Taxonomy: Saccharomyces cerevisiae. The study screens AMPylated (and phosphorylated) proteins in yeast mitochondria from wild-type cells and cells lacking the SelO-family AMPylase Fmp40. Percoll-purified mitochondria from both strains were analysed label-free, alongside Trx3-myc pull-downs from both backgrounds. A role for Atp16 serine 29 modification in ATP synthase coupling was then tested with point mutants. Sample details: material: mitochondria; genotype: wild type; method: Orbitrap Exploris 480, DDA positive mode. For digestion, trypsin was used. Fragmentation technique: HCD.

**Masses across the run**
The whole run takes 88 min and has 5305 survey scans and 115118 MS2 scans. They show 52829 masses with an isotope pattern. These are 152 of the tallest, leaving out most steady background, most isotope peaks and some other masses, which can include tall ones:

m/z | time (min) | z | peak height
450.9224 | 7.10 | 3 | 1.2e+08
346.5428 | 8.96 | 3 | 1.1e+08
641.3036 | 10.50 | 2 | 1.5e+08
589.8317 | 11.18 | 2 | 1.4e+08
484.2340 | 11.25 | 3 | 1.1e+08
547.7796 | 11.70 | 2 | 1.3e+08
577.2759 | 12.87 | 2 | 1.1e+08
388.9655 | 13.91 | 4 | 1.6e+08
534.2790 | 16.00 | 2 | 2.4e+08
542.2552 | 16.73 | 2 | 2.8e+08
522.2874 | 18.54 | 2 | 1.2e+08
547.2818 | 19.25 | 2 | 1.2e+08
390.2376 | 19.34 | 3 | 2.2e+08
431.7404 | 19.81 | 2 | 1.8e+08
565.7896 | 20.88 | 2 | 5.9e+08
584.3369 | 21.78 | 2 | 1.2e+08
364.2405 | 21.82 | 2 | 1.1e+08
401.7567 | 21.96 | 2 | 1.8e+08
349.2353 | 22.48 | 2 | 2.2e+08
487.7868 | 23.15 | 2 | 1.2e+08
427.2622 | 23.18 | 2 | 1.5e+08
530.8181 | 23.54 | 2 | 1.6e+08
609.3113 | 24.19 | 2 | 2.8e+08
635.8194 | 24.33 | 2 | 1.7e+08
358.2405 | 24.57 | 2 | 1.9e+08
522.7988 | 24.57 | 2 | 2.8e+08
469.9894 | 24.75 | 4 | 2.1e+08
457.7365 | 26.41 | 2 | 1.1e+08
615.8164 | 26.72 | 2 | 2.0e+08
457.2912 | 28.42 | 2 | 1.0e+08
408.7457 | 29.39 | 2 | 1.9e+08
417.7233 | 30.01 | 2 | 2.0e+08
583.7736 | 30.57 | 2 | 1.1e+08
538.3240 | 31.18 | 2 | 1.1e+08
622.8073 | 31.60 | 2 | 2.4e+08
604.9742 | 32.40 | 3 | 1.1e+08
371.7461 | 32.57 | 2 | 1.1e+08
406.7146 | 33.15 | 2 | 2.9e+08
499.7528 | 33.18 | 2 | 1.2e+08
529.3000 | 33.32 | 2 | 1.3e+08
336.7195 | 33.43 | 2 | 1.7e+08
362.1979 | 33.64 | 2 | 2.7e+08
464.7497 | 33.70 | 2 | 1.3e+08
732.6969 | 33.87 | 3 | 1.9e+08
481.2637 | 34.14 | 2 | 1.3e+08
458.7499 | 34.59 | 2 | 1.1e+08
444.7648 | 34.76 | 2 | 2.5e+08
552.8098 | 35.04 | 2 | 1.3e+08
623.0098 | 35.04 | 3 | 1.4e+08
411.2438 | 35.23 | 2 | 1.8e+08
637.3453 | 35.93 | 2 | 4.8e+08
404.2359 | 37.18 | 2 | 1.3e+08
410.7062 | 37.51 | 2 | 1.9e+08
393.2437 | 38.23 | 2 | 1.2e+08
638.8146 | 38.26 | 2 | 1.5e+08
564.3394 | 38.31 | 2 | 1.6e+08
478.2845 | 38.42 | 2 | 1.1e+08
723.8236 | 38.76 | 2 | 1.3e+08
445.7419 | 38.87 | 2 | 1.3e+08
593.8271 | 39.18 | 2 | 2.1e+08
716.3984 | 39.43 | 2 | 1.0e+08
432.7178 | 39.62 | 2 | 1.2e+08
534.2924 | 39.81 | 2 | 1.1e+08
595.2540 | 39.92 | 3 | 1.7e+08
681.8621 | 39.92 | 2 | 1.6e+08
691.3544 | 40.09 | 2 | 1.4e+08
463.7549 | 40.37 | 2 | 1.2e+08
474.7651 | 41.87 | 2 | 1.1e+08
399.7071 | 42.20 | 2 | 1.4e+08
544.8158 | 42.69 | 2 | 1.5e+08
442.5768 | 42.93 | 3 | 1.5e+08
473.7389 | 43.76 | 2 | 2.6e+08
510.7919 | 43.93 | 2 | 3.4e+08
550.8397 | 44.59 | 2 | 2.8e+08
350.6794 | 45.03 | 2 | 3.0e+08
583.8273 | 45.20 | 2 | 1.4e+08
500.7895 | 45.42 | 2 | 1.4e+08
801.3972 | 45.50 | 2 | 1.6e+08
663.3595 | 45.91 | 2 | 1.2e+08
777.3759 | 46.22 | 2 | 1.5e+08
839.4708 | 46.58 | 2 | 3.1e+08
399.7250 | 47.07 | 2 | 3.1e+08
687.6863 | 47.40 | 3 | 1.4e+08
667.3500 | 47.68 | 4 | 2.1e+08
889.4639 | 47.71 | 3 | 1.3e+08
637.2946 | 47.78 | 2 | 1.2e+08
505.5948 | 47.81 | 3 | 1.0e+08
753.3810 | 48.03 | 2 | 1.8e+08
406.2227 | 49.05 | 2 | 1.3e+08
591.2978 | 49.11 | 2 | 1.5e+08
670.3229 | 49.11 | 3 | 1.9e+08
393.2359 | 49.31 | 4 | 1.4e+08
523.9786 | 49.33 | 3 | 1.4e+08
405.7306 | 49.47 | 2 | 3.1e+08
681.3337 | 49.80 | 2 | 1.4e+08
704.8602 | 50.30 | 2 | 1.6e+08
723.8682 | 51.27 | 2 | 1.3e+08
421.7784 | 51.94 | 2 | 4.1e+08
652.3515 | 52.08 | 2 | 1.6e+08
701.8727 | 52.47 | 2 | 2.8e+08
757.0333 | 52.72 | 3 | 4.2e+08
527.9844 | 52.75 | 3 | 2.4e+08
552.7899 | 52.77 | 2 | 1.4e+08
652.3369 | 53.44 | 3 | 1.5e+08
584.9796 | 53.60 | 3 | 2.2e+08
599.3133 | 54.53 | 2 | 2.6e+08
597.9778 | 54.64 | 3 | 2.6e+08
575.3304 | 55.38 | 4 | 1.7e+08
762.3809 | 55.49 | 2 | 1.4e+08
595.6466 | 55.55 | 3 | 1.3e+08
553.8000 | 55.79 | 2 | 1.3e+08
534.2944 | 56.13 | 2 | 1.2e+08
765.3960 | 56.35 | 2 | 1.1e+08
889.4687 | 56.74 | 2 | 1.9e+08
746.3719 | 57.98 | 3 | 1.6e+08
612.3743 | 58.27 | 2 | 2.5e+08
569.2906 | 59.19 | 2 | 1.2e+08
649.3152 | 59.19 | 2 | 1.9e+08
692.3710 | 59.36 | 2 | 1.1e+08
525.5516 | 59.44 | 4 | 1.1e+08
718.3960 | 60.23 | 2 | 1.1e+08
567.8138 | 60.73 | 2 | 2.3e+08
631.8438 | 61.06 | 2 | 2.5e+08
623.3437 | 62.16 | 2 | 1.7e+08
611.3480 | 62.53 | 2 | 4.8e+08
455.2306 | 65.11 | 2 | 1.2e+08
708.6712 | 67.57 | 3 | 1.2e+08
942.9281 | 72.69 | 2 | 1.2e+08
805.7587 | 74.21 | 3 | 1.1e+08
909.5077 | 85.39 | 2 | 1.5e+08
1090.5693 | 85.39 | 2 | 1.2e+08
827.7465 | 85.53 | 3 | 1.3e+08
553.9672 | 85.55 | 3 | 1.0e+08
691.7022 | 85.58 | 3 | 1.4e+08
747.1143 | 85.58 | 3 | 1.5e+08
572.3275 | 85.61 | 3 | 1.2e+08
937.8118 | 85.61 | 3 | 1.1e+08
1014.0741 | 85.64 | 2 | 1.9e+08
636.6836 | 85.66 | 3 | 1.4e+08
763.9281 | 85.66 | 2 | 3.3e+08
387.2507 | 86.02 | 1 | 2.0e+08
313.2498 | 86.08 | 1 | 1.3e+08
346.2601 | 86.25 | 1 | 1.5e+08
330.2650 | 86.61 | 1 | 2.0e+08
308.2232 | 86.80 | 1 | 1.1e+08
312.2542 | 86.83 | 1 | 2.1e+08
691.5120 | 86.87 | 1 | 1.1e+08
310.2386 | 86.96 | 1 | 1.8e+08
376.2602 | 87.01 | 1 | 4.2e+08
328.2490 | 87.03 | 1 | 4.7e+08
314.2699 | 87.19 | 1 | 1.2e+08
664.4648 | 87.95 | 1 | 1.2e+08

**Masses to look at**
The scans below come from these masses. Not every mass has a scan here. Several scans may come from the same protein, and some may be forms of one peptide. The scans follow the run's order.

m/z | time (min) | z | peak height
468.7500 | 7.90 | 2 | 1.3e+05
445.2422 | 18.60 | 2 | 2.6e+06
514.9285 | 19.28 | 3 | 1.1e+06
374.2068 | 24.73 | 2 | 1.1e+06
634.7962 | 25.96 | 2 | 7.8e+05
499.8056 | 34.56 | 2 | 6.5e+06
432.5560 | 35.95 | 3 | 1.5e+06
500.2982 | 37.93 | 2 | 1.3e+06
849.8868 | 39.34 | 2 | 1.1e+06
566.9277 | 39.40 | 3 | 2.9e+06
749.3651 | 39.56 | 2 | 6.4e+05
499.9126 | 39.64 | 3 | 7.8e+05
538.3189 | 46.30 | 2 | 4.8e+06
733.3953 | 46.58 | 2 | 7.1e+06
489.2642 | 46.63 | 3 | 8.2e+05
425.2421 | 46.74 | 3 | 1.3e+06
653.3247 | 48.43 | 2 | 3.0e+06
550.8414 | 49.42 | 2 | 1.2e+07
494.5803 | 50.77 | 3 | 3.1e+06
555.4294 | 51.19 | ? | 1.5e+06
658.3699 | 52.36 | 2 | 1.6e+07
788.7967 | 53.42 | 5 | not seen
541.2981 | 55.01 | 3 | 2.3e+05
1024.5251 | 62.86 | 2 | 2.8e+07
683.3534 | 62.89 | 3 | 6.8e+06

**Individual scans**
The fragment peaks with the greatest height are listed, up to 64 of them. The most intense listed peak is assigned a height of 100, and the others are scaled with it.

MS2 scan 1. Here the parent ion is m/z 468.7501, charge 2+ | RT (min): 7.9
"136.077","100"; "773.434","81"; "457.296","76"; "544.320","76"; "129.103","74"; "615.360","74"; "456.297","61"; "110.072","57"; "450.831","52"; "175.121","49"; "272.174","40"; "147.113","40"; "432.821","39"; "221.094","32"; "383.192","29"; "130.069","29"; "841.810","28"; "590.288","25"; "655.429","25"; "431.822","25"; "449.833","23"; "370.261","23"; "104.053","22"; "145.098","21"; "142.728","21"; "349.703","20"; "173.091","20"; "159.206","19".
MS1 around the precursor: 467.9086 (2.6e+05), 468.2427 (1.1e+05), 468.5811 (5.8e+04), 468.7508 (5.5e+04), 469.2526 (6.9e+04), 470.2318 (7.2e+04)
Putative peptide: YGTASGKPR
Confidence: very high, 99%
From: Peptidyl-prolyl cis-trans isomerase C, mitochondrial (CPR3, P25719)
Fragment ions:
175.121 → y1
272.174 → y2
457.296 → y4
544.320 → y5
615.360 → y6
773.434 → y8
221.094 → b2
349.703 → y7-H2O++
136.077 → imm. Y

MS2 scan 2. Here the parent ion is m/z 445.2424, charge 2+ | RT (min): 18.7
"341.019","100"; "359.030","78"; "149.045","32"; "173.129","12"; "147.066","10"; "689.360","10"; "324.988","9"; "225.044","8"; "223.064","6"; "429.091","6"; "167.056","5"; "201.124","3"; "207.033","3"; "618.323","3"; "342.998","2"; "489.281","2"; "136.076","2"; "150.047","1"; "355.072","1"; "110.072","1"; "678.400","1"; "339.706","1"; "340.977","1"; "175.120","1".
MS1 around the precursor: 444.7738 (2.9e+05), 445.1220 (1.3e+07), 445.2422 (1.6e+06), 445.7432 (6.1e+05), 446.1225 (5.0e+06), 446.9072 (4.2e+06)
Putative peptide: SLAENLSR
Confidence: high, 90%
From: Medium-chain fatty acid ethyl ester synthase/esterase 2 (EHT1, P38295)
Fragment ions:
175.120 → y1
489.281 → y4
618.323 → y5
689.360 → y6
201.124 → b2
173.129 → a2

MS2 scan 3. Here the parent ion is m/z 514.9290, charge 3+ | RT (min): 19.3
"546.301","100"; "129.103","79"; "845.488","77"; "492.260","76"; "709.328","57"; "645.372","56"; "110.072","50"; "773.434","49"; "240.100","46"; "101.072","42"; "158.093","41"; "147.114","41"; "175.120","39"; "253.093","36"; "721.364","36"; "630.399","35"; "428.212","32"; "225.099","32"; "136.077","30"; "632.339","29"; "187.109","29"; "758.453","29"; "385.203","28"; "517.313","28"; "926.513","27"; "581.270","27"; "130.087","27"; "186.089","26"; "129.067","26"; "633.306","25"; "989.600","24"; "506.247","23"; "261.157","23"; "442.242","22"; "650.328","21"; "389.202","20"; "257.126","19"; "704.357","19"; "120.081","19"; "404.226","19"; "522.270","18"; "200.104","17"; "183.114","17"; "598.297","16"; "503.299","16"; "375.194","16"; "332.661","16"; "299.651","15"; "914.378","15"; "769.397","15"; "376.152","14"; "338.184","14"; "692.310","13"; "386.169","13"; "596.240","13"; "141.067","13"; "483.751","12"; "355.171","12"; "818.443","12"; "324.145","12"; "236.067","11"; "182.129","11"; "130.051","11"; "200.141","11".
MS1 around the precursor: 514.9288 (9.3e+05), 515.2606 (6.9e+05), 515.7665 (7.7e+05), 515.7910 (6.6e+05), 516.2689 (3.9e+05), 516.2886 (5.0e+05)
Putative peptide: LSHN[Deamidated]QQLAQFNNK
Confidence: high, 85%
Lower-ranked matches: LSHNQ[Deamidated]QLAQFNNK (very low, 10%)
From: Presequence translocated-associated motor subunit PAM17, mitochondrial (PAM17, P36147)
Fragment ions for the first candidate:
147.114 → y1
261.157 → y2
375.194 → y3
522.270 → y4
650.328 → y5
721.364 → y6
338.184 → b3
581.270 → b5
709.328 → b6
355.171 → b6++
129.103 → y1-H2O
130.087 → y1-NH3
633.306 → y5-NH3
183.114 → b2-H2O
692.310 → b6-NH3
101.072 → imm. Q
110.072 → imm. H
120.081 → imm. F

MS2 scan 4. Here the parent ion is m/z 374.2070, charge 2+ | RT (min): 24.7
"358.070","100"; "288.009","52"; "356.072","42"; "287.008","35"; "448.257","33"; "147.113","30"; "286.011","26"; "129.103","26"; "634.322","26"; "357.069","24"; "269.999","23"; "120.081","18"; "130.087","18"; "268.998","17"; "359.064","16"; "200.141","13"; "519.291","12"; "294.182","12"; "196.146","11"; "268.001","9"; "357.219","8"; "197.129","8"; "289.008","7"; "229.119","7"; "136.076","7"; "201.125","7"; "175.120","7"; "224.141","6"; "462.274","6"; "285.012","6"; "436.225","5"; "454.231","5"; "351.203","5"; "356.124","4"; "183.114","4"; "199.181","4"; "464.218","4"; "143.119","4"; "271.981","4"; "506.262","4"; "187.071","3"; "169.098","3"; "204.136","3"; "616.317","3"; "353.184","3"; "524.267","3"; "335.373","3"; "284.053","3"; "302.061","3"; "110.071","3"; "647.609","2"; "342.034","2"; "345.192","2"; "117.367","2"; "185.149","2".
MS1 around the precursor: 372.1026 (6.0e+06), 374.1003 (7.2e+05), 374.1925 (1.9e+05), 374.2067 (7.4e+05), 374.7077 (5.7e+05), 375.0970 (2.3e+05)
Putative peptide: IDAPGFK
Confidence: very high, 99%
From: Altered inheritance of mitochondria protein 36, mitochondrial (AIM36, Q03798)
Fragment ions:
147.113 → y1
294.182 → y2
351.203 → y3
448.257 → y4
519.291 → y5
634.322 → y6
229.119 → b2
454.231 → b5
129.103 → y1-H2O
130.087 → y1-NH3
616.317 → y6-H2O
436.225 → b5-H2O
201.125 → a2
120.081 → imm. F

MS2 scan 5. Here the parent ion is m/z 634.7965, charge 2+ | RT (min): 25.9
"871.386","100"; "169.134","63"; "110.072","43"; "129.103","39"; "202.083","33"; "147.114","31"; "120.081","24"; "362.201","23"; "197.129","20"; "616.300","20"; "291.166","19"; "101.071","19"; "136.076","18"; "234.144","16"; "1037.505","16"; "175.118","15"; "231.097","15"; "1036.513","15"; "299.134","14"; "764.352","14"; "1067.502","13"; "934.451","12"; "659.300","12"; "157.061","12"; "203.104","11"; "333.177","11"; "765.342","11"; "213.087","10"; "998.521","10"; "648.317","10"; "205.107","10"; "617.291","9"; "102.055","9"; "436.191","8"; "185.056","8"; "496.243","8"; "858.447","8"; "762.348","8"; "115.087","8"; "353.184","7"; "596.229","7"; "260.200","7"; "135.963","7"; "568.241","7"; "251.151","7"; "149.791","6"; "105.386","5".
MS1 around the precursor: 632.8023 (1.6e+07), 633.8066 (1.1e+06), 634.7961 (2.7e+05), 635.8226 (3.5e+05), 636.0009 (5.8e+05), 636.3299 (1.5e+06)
Putative peptide: SNPVPDYYGEK
Confidence: very high, 99%
From: Presequence translocated-associated motor subunit PAM17, mitochondrial (PAM17, P36147)
Fragment ions:
147.114 → y1
333.177 → y3
496.243 → y4
659.300 → y5
871.386 → y7
436.191 → y7++
1067.502 → y9
202.083 → b2
299.134 → b3
129.103 → y1-H2O
185.056 → b2-NH3
102.055 → imm. E
136.076 → imm. Y

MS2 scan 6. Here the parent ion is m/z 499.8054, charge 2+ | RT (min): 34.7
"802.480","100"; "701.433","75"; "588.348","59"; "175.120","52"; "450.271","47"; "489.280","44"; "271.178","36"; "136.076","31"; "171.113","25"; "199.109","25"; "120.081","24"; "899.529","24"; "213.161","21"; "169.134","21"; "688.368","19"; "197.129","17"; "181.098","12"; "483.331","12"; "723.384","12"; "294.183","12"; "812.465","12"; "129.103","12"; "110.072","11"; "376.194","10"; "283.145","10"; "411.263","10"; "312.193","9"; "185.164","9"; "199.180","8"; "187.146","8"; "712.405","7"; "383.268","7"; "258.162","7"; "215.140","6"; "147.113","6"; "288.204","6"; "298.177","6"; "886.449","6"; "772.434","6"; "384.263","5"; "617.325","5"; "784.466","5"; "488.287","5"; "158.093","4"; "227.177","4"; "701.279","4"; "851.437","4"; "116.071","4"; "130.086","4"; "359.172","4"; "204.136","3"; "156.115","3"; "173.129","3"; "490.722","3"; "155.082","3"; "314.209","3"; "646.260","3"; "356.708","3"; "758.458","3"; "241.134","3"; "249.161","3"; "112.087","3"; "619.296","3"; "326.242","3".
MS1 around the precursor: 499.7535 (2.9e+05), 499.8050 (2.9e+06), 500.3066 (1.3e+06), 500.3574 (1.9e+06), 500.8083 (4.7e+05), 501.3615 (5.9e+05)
Putative peptide: VPTLVINSR
Confidence: very high, 99%
From: Medium-chain fatty acid ethyl ester synthase/esterase 2 (EHT1, P38295)
Fragment ions:
175.120 → y1
376.194 → y3
489.280 → y4
588.348 → y5
701.433 → y6
802.480 → y7
899.529 → y8
450.271 → y8++
197.129 → b2
298.177 → b3
411.263 → b4
158.093 → y1-NH3
359.172 → y3-NH3
784.466 → y7-H2O
169.134 → a2
383.268 → a4
171.113 → internal PT-CO
181.098 → internal PT-H2O
185.164 → internal LV-CO
187.146 → internal TL-CO
199.109 → internal PT
213.161 → internal LV
215.140 → internal TL
294.183 → internal PTL-H2O
312.193 → internal PTL
314.209 → internal TLV
326.242 → internal LVI
112.087 → imm. R-NH3

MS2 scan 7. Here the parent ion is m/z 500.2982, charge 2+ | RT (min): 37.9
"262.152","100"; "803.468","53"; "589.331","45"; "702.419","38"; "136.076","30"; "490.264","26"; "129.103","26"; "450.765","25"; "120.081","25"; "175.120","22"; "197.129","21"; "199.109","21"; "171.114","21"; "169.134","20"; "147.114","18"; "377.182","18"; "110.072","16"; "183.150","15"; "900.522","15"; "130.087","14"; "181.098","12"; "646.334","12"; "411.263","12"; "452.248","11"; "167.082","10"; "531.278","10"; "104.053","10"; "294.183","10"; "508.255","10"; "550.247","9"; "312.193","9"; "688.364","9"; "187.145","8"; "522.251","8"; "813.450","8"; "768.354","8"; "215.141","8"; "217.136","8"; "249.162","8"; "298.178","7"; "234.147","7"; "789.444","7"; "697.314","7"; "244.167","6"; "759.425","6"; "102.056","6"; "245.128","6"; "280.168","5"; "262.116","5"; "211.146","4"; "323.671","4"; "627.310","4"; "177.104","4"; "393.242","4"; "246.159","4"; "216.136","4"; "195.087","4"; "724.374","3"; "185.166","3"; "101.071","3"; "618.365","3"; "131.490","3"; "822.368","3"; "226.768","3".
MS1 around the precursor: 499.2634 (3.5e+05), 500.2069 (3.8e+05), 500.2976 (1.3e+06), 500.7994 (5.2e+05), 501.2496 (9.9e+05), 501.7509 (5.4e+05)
Compared with scan 6, this peptide measures about 0.99 Da heavier. Recurring here: that scan's b2, b3, b4 and y1. Moved by the same mass: that scan's y3 to 377.182, y4 to 490.264, y5 to 589.331, y6 to 702.419, y7 to 803.468.
Putative peptide: VPTLVIN[Deamidated]SR
Confidence: very high, 99%
From: Medium-chain fatty acid ethyl ester synthase/esterase 2 (EHT1, P38295)
Fragment ions:
175.120 → y1
262.152 → y2
377.182 → y3
490.264 → y4
589.331 → y5
702.419 → y6
803.468 → y7
900.522 → y8
450.765 → y8++
197.129 → b2
298.178 → b3
411.263 → b4
245.128 → y2-NH3
280.168 → b3-H2O
169.134 → a2
171.114 → internal PT-CO
181.098 → internal PT-H2O
187.145 → internal TL-CO
199.109 → internal PT
215.141 → internal TL
294.183 → internal PTL-H2O
312.193 → internal PTL

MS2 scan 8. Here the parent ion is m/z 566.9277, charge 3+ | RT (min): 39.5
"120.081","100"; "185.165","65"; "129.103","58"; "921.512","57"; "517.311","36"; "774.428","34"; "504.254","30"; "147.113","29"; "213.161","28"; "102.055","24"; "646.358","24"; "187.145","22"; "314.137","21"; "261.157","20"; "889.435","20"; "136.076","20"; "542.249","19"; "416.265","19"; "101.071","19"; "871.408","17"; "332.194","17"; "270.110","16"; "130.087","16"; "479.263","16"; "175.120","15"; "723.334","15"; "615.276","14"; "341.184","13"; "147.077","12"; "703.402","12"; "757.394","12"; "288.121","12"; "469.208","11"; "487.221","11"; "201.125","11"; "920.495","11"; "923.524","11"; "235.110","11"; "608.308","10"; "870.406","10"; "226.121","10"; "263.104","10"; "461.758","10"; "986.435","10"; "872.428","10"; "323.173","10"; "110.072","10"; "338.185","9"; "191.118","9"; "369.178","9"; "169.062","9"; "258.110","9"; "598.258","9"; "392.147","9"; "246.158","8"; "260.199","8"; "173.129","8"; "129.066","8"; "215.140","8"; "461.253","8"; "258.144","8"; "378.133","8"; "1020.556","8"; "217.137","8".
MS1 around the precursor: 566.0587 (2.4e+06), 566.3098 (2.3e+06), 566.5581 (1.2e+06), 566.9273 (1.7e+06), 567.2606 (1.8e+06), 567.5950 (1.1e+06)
Putative peptide: DNKEQVDFDEFANK
Confidence: very high, 99%
From: Medium-chain fatty acid ethyl ester synthase/esterase 2 (EHT1, P38295)
Fragment ions:
147.113 → y1
261.157 → y2
332.194 → y3
479.263 → y4
608.308 → y5
723.334 → y6
870.406 → y7
487.221 → b4
615.276 → b5
129.103 → y1-H2O
130.087 → y1-NH3
461.253 → y4-H2O
469.208 → b4-H2O
235.110 → b4-H2O++
378.133 → internal DFD
392.147 → internal FDE
101.071 → imm. Q
102.055 → imm. E
120.081 → imm. F

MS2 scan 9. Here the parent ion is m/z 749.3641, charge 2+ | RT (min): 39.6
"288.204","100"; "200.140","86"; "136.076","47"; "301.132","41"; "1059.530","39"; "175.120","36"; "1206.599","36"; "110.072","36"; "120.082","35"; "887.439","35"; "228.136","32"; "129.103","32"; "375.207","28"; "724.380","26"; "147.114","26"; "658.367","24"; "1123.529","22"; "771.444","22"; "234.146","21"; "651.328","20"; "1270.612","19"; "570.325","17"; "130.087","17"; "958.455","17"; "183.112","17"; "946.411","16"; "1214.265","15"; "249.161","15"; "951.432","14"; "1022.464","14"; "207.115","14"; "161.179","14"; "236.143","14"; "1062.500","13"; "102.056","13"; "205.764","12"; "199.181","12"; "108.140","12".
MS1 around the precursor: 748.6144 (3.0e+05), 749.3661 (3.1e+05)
Putative peptide: NLFTAYHTM[Oxidation]DIR
Confidence: very high, 99%
From: Medium-chain fatty acid ethyl ester synthase/esterase 2 (EHT1, P38295)
Fragment ions:
175.120 → y1
288.204 → y2
651.328 → y5
951.432 → y7
1022.464 → y8
1123.529 → y9
1270.612 → y10
228.136 → b2
375.207 → b3
724.380 → y6-CH4SO
887.439 → y7-CH4SO
1059.530 → y9-CH4SO
1206.599 → y10-CH4SO
200.140 → a2
301.132 → internal YH
110.072 → imm. H
120.082 → imm. F
136.076 → imm. Y

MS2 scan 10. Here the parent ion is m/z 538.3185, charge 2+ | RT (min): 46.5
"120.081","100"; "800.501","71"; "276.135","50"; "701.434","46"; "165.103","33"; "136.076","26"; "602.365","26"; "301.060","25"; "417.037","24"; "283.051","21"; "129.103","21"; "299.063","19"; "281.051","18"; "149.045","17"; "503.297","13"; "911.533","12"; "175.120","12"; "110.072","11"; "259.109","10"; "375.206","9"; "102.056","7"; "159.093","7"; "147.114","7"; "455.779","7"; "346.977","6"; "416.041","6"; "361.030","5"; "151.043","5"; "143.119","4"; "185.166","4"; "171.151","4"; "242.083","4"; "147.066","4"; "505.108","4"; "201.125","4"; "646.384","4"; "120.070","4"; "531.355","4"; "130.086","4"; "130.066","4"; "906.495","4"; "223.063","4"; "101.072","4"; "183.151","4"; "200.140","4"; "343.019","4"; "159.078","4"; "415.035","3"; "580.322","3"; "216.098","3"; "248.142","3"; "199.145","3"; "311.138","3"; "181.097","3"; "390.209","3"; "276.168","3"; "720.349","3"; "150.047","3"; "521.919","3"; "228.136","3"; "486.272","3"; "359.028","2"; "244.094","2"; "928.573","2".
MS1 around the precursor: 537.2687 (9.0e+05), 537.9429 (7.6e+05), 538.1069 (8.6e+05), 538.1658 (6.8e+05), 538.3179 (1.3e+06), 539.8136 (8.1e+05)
Putative peptide: FQVVVLNTR
Confidence: very high, 99%
From: Medium-chain fatty acid ethyl ester synthase/esterase 2 (EHT1, P38295)
Fragment ions:
175.120 → y1
276.168 → y2
390.209 → y3
503.297 → y4
602.365 → y5
701.434 → y6
800.501 → y7
276.135 → b2
375.206 → b3
486.272 → y4-NH3
911.533 → y8-NH3
455.779 → y8-H2O++
259.109 → b2-NH3
248.142 → a2
171.151 → internal VV-CO
199.145 → internal VV
200.140 → internal QV-CO
216.098 → internal NT
228.136 → internal QV
101.072 → imm. Q
120.081 → imm. F

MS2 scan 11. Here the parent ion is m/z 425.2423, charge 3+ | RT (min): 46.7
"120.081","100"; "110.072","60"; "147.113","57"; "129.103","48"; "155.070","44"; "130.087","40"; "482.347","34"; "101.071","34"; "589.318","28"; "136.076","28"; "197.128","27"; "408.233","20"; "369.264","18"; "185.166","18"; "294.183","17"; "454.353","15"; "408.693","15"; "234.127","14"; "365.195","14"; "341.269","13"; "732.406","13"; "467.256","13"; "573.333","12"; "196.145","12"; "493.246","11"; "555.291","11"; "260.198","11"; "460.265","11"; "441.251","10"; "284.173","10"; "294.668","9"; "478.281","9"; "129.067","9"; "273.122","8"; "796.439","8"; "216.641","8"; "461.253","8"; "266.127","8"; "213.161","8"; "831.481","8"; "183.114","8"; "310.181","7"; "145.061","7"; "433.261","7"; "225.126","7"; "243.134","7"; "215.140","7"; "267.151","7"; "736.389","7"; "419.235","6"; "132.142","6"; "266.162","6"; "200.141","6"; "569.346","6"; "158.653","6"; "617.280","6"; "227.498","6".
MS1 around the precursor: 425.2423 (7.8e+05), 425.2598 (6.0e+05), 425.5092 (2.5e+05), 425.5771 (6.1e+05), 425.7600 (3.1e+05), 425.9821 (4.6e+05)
Putative peptide: QLVHQLNFFK
Confidence: very high, 99%
From: NAD(P)H-hydrate epimerase (NNR1, P40165)
Fragment ions:
147.113 → y1
294.183 → y2
441.251 → y3
555.291 → y4
796.439 → y6
467.256 → y7++
573.333 → y9++
478.281 → b4
129.103 → y1-H2O
130.087 → y1-NH3
225.126 → b2-NH3
460.265 → b4-H2O
461.253 → b4-NH3
589.318 → b5-NH3
294.668 → b5-H2O++
408.233 → b7-H2O++
101.071 → a1
419.235 → parent-H2O+++
185.166 → internal LV-CO
213.161 → internal LV
266.127 → internal HQ
365.195 → internal VHQ
110.072 → imm. H
120.081 → imm. F

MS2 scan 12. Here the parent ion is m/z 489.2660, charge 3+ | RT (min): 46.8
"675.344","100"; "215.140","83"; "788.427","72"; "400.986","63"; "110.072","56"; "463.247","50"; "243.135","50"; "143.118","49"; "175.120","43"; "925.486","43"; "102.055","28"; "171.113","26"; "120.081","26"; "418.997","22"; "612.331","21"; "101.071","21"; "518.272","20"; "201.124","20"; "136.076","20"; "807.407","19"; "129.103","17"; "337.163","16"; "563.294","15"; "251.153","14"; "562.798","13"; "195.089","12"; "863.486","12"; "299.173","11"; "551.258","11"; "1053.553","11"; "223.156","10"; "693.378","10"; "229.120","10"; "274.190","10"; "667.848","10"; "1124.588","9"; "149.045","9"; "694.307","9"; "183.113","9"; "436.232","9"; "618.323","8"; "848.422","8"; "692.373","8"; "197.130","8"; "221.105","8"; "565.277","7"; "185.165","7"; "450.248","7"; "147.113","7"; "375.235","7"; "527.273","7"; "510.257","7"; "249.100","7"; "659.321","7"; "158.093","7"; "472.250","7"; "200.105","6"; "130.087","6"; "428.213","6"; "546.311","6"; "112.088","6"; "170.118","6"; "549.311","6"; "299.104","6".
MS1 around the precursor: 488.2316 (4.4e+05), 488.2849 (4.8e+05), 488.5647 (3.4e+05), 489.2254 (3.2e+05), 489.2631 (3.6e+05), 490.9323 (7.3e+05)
Putative peptide: EIVGQVFKDFQR
Confidence: very high, 99%
From: Protein arginine N-methyltransferase HSL7 (HSL7, P38274)
Fragment ions:
175.120 → y1
450.248 → y3
565.277 → y4
1124.588 → y9
562.798 → y9++
612.331 → y10++
243.135 → b2
158.093 → y1-NH3
510.257 → b5-NH3
102.055 → a1
215.140 → a2
101.071 → imm. Q
112.088 → imm. R-NH3
120.081 → imm. F

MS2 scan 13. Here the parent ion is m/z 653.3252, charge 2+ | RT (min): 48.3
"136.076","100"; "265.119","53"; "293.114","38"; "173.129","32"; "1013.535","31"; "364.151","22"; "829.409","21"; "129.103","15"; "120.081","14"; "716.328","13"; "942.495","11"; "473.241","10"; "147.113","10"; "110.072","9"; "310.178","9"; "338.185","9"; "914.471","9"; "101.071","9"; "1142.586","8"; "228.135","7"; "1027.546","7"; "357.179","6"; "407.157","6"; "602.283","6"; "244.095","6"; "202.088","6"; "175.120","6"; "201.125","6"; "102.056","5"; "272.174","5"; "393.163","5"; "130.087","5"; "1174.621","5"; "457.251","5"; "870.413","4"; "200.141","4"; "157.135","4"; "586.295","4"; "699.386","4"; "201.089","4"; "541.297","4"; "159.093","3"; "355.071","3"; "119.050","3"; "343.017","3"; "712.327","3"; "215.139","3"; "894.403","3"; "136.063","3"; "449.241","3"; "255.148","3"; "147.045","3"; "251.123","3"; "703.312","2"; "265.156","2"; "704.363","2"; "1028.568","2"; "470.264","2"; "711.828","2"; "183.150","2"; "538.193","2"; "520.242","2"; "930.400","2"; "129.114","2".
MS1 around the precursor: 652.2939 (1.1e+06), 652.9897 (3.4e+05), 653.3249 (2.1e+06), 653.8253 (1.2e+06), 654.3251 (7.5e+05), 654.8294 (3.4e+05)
Putative peptide: YEALLNEYYK
Confidence: very high, 99%
From: Altered inheritance of mitochondria protein 36, mitochondrial (AIM36, Q03798)
Fragment ions:
147.113 → y1
310.178 → y2
473.241 → y3
602.283 → y4
716.328 → y5
829.409 → y6
942.495 → y7
1013.535 → y8
1142.586 → y9
293.114 → b2
364.151 → b3
704.363 → b6
129.103 → y1-H2O
130.087 → y1-NH3
265.119 → a2
200.141 → internal LN-CO
201.089 → internal EA
228.135 → internal LN
244.095 → internal NE
357.179 → internal LNE
407.157 → internal NEY
470.264 → internal LLNE
520.242 → internal LNEY
102.056 → imm. E
136.076 → imm. Y

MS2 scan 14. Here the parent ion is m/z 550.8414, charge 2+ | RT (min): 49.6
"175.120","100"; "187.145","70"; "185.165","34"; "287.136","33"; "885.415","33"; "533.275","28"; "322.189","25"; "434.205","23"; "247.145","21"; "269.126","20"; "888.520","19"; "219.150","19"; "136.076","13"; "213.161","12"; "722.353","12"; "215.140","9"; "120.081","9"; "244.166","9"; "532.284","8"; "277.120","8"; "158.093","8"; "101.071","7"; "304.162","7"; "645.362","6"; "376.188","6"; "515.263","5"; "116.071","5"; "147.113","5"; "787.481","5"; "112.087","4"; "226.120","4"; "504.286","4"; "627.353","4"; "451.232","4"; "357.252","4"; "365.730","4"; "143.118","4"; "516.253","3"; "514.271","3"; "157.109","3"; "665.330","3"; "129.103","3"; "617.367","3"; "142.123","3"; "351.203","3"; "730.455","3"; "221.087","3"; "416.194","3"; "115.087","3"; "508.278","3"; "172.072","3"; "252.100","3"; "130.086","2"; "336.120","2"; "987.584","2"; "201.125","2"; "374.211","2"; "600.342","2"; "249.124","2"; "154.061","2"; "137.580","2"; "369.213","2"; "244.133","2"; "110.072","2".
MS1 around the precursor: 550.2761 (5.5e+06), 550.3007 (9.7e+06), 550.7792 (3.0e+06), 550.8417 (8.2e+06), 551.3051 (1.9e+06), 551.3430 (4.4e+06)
Putative peptide: IVTGPLYLPK
Confidence: very high, 98%
From: Mitochondrial nuclease (NUC1, P08466)
Fragment ions:
147.113 → y1
244.166 → y2
357.252 → y3
730.455 → y6
365.730 → y6++
787.481 → y7
888.520 → y8
987.584 → y9
213.161 → b2
129.103 → y1-H2O
130.086 → y1-NH3
185.165 → a2
136.076 → imm. Y

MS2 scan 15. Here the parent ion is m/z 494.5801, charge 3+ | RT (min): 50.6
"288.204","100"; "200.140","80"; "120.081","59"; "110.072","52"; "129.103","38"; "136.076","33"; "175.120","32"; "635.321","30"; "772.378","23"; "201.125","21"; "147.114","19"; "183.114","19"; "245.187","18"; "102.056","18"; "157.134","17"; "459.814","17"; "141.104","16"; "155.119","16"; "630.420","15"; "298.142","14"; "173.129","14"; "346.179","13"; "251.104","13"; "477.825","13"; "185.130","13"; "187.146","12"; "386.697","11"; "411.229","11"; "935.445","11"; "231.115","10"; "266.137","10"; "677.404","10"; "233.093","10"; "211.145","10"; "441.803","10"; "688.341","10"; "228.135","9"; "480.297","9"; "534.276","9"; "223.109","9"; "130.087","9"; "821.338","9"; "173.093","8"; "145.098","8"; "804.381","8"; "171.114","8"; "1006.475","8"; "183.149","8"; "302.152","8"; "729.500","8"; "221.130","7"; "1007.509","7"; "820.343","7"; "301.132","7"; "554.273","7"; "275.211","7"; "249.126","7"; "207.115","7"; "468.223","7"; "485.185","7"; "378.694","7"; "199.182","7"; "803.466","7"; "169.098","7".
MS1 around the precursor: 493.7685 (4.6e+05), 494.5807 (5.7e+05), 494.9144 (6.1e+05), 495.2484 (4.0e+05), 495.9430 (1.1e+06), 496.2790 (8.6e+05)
Relative to scan 9, this peptide measures about 16.00 Da lighter. Recurring here: scan 9's b2, y1 and y2. Shifted by that mass: scan 9's y5 to 635.321, y7 to 935.445, y8 to 1006.475.
Putative peptide: NLFTAYHTMDIR
Confidence: very high, 99%
From: Medium-chain fatty acid ethyl ester synthase/esterase 2 (EHT1, P38295)
Fragment ions:
175.120 → y1
288.204 → y2
534.276 → y4
635.321 → y5
772.378 → y6
386.697 → y6++
935.445 → y7
468.223 → y7++
1006.475 → y8
554.273 → y9++
228.135 → b2
200.140 → a2
145.098 → internal TA-CO
173.093 → internal TA
221.130 → internal FT-CO
231.115 → internal FT-H2O
249.126 → internal FT
301.132 → internal YH
485.185 → internal HTMD
110.072 → imm. H
120.081 → imm. F
136.076 → imm. Y

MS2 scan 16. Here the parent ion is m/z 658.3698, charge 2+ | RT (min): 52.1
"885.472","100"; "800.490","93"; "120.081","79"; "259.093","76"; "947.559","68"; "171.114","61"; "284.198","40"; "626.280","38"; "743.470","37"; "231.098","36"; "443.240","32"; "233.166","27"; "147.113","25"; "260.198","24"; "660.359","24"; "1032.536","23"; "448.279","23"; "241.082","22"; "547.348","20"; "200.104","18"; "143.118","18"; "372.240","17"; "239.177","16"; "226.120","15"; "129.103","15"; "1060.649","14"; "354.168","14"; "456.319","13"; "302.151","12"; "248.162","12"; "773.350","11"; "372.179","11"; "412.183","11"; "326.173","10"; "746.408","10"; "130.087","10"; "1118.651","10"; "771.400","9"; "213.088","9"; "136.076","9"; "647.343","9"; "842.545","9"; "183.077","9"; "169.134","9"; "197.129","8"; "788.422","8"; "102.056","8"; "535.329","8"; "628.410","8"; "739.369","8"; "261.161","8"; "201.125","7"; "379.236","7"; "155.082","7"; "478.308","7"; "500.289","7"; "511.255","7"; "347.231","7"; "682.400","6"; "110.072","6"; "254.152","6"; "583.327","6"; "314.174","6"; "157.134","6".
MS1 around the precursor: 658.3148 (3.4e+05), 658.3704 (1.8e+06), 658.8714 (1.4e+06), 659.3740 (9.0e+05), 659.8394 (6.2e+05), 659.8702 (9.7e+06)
Putative peptide: VAIFPQGEVDIK
Confidence: very high, 99%
From: Altered inheritance of mitochondria protein 36, mitochondrial (AIM36, Q03798)
Fragment ions:
147.113 → y1
260.198 → y2
660.359 → y6
788.422 → y7
885.472 → y8
443.240 → y8++
1032.536 → y9
171.114 → b2
284.198 → b3
129.103 → y1-H2O
130.087 → y1-NH3
143.118 → a2
412.183 → internal PQGE
511.255 → internal PQGEV
626.280 → internal PQGEVD
102.056 → imm. E
120.081 → imm. F

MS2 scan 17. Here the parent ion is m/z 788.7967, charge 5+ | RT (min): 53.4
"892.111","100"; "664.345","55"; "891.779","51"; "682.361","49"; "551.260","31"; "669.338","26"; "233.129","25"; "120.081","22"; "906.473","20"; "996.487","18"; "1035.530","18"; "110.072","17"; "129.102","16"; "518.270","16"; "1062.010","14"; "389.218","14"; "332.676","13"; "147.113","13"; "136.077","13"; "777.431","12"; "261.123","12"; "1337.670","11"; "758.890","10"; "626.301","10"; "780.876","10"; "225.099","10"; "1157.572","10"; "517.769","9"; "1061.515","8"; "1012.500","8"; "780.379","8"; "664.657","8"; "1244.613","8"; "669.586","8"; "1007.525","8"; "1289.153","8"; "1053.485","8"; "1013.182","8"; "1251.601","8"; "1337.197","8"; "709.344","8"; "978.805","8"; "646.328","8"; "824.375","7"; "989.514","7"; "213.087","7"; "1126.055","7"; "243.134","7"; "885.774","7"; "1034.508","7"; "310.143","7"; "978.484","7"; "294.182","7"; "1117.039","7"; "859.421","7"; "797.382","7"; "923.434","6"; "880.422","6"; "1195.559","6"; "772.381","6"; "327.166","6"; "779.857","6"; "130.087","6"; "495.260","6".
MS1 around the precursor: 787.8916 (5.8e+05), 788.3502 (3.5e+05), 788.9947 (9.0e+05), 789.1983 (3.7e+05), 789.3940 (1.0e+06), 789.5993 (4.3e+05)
Putative peptide: HSPTQIIETPYPPTQKPNSNIQSHSFNVDPSGFFK
Confidence: high, 90%
From: Mitochondrial nuclease (NUC1, P08466)
Fragment ions:
147.113 → y1
294.182 → y2
682.361 → y6
797.382 → y7
1157.572 → y10
1244.613 → y11
1061.515 → y19++
859.421 → y23+++
891.779 → y24+++
978.484 → y26+++
225.099 → b2
551.260 → b5
664.345 → b6
332.676 → b6++
777.431 → b7
389.218 → b7++
906.473 → b8
1007.525 → b9
129.102 → y1-H2O
130.087 → y1-NH3
1117.039 → y20-NH3++
646.328 → b6-H2O
989.514 → b9-H2O
495.260 → b9-H2O++
213.087 → internal DP
233.129 → internal PY-CO
243.134 → internal IE
261.123 → internal PY
327.166 → internal PTQ
110.072 → imm. H
120.081 → imm. F
136.077 → imm. Y
892.111 → y24+++ iso1
1062.010 → y19++ iso1

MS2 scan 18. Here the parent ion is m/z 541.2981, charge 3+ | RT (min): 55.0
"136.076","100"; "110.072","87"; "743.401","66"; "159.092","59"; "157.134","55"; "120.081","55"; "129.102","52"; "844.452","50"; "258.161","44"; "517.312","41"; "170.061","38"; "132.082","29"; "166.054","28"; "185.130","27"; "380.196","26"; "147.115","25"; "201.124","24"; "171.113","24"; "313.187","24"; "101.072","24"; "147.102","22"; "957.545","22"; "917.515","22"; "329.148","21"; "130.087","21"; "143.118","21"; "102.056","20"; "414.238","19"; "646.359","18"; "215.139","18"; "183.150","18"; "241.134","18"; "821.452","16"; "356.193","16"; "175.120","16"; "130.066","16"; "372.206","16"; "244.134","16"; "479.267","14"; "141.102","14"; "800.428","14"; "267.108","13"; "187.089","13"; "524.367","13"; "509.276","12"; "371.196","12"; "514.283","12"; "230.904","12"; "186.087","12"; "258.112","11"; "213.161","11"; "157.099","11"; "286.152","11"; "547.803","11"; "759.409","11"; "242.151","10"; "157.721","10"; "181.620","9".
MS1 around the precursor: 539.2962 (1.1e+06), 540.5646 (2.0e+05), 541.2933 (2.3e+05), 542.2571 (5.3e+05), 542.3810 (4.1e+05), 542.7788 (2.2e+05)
Putative peptide: WVLEHITPESLAAR
Confidence: very high, 99%
From: Mitochondrial nuclease (NUC1, P08466)
Fragment ions:
175.120 → y1
517.312 → y5
646.359 → y6
743.401 → y7
372.206 → y7++
844.452 → y8
957.545 → y9
479.267 → y9++
547.803 → y10++
286.152 → b2
258.161 → a2
380.196 → internal LEH
102.056 → imm. E
110.072 → imm. H
159.092 → imm. W

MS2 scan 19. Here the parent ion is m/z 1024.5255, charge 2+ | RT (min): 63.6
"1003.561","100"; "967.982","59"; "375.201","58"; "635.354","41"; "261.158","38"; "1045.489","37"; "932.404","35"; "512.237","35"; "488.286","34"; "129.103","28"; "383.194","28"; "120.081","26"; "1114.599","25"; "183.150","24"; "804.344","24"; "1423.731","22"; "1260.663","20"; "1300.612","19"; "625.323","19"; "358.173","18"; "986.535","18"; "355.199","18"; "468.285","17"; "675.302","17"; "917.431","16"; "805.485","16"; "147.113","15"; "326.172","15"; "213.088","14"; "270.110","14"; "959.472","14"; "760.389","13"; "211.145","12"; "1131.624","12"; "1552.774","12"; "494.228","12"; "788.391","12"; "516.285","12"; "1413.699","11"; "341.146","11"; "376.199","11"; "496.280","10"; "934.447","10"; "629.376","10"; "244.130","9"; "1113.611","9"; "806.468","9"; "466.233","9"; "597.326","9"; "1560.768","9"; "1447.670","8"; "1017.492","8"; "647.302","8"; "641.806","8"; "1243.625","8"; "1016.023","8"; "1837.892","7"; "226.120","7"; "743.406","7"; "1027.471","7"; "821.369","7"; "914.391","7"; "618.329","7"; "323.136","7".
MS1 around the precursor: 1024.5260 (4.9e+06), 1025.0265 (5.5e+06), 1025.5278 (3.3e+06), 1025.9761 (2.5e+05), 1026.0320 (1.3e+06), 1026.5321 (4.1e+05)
Putative peptide: LPNGLEYEQPTGLFINNK with an M+1 precursor
Confidence: high, 90%
From: Potassium-activated aldehyde dehydrogenase, mitochondrial (ALD4, P46367)
Fragment ions:
147.113 → y1
261.158 → y2
375.201 → y3
488.286 → y4
635.354 → y5
1003.561 → y9
1131.624 → y10
1260.663 → y11
1423.731 → y12
1552.774 → y13
211.145 → b2
129.103 → y1-H2O
244.130 → y2-NH3
358.173 → y3-NH3
618.329 → y5-NH3
986.535 → y9-NH3
1113.611 → y10-H2O
1114.599 → y10-NH3
1027.471 → b9-NH3
183.150 → a2
226.120 → internal QP
516.285 → internal PTGLF
120.081 → imm. F

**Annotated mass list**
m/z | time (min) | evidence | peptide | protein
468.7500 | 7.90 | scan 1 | YGTASGKPR | CPR3
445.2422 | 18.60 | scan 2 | SLAENLSR | EHT1
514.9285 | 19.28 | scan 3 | LSHN[Deamidated]QQLAQFNNK (site uncertain) | PAM17
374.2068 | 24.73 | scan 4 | IDAPGFK | AIM36
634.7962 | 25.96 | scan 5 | SNPVPDYYGEK | PAM17
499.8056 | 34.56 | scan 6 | VPTLVINSR | EHT1
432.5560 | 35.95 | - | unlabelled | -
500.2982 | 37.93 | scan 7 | VPTLVIN[Deamidated]SR | EHT1
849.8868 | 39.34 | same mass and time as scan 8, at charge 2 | DNKEQVDFDEFANK | EHT1
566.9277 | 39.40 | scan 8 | DNKEQVDFDEFANK | EHT1
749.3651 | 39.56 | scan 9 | NLFTAYHTM[Oxidation]DIR | EHT1
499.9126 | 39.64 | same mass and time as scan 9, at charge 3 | NLFTAYHTM[Oxidation]DIR | EHT1
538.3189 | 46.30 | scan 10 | FQVVVLNTR | EHT1
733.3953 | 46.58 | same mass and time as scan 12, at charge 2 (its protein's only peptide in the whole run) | EIVGQVFKDFQR | HSL7 (rests on one peptide)
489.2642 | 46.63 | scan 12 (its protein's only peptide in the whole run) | EIVGQVFKDFQR | HSL7 (rests on one peptide)
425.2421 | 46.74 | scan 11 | QLVHQLNFFK | NNR1
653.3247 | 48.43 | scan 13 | YEALLNEYYK | AIM36
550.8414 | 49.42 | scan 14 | IVTGPLYLPK | NUC1
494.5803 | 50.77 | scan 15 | NLFTAYHTMDIR | EHT1
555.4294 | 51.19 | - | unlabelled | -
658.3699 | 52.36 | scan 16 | VAIFPQGEVDIK | AIM36
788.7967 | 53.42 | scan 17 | HSPTQIIETPYPPTQKPNSNIQSHSFNVDPSGFFK | NUC1
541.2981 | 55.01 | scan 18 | WVLEHITPESLAAR | NUC1
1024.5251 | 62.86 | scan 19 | LPNGLEYEQPTGLFINNK with an M+1 precursor | ALD4
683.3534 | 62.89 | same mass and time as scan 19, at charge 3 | LPNGLEYEQPTGLFINNK with an M+1 precursor | ALD4

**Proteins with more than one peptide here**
- Scans 2, 6, 7, 8, 9, 10 and 15: 5 peptides of Medium-chain fatty acid ethyl ester synthase/esterase 2 (EHT1, P38295). These scans cover residues 37-50, 185-192, 196-204, 215-226 and 385-393 of its 451 residues.
- Scans 3 and 5: 2 peptides of Presequence translocated-associated motor subunit PAM17, mitochondrial (PAM17, P36147). These scans cover residues 129-141 and 162-172 of its 197 residues.
- Scans 4, 13 and 16: 3 peptides of Altered inheritance of mitochondria protein 36, mitochondrial (AIM36, Q03798). These scans cover residues 56-62, 107-118 and 163-172 of its 255 residues.
- Scans 14, 17 and 18: 3 peptides of Mitochondrial nuclease (NUC1, P08466). These scans cover residues 27-61, 90-103 and 193-202 of its 329 residues.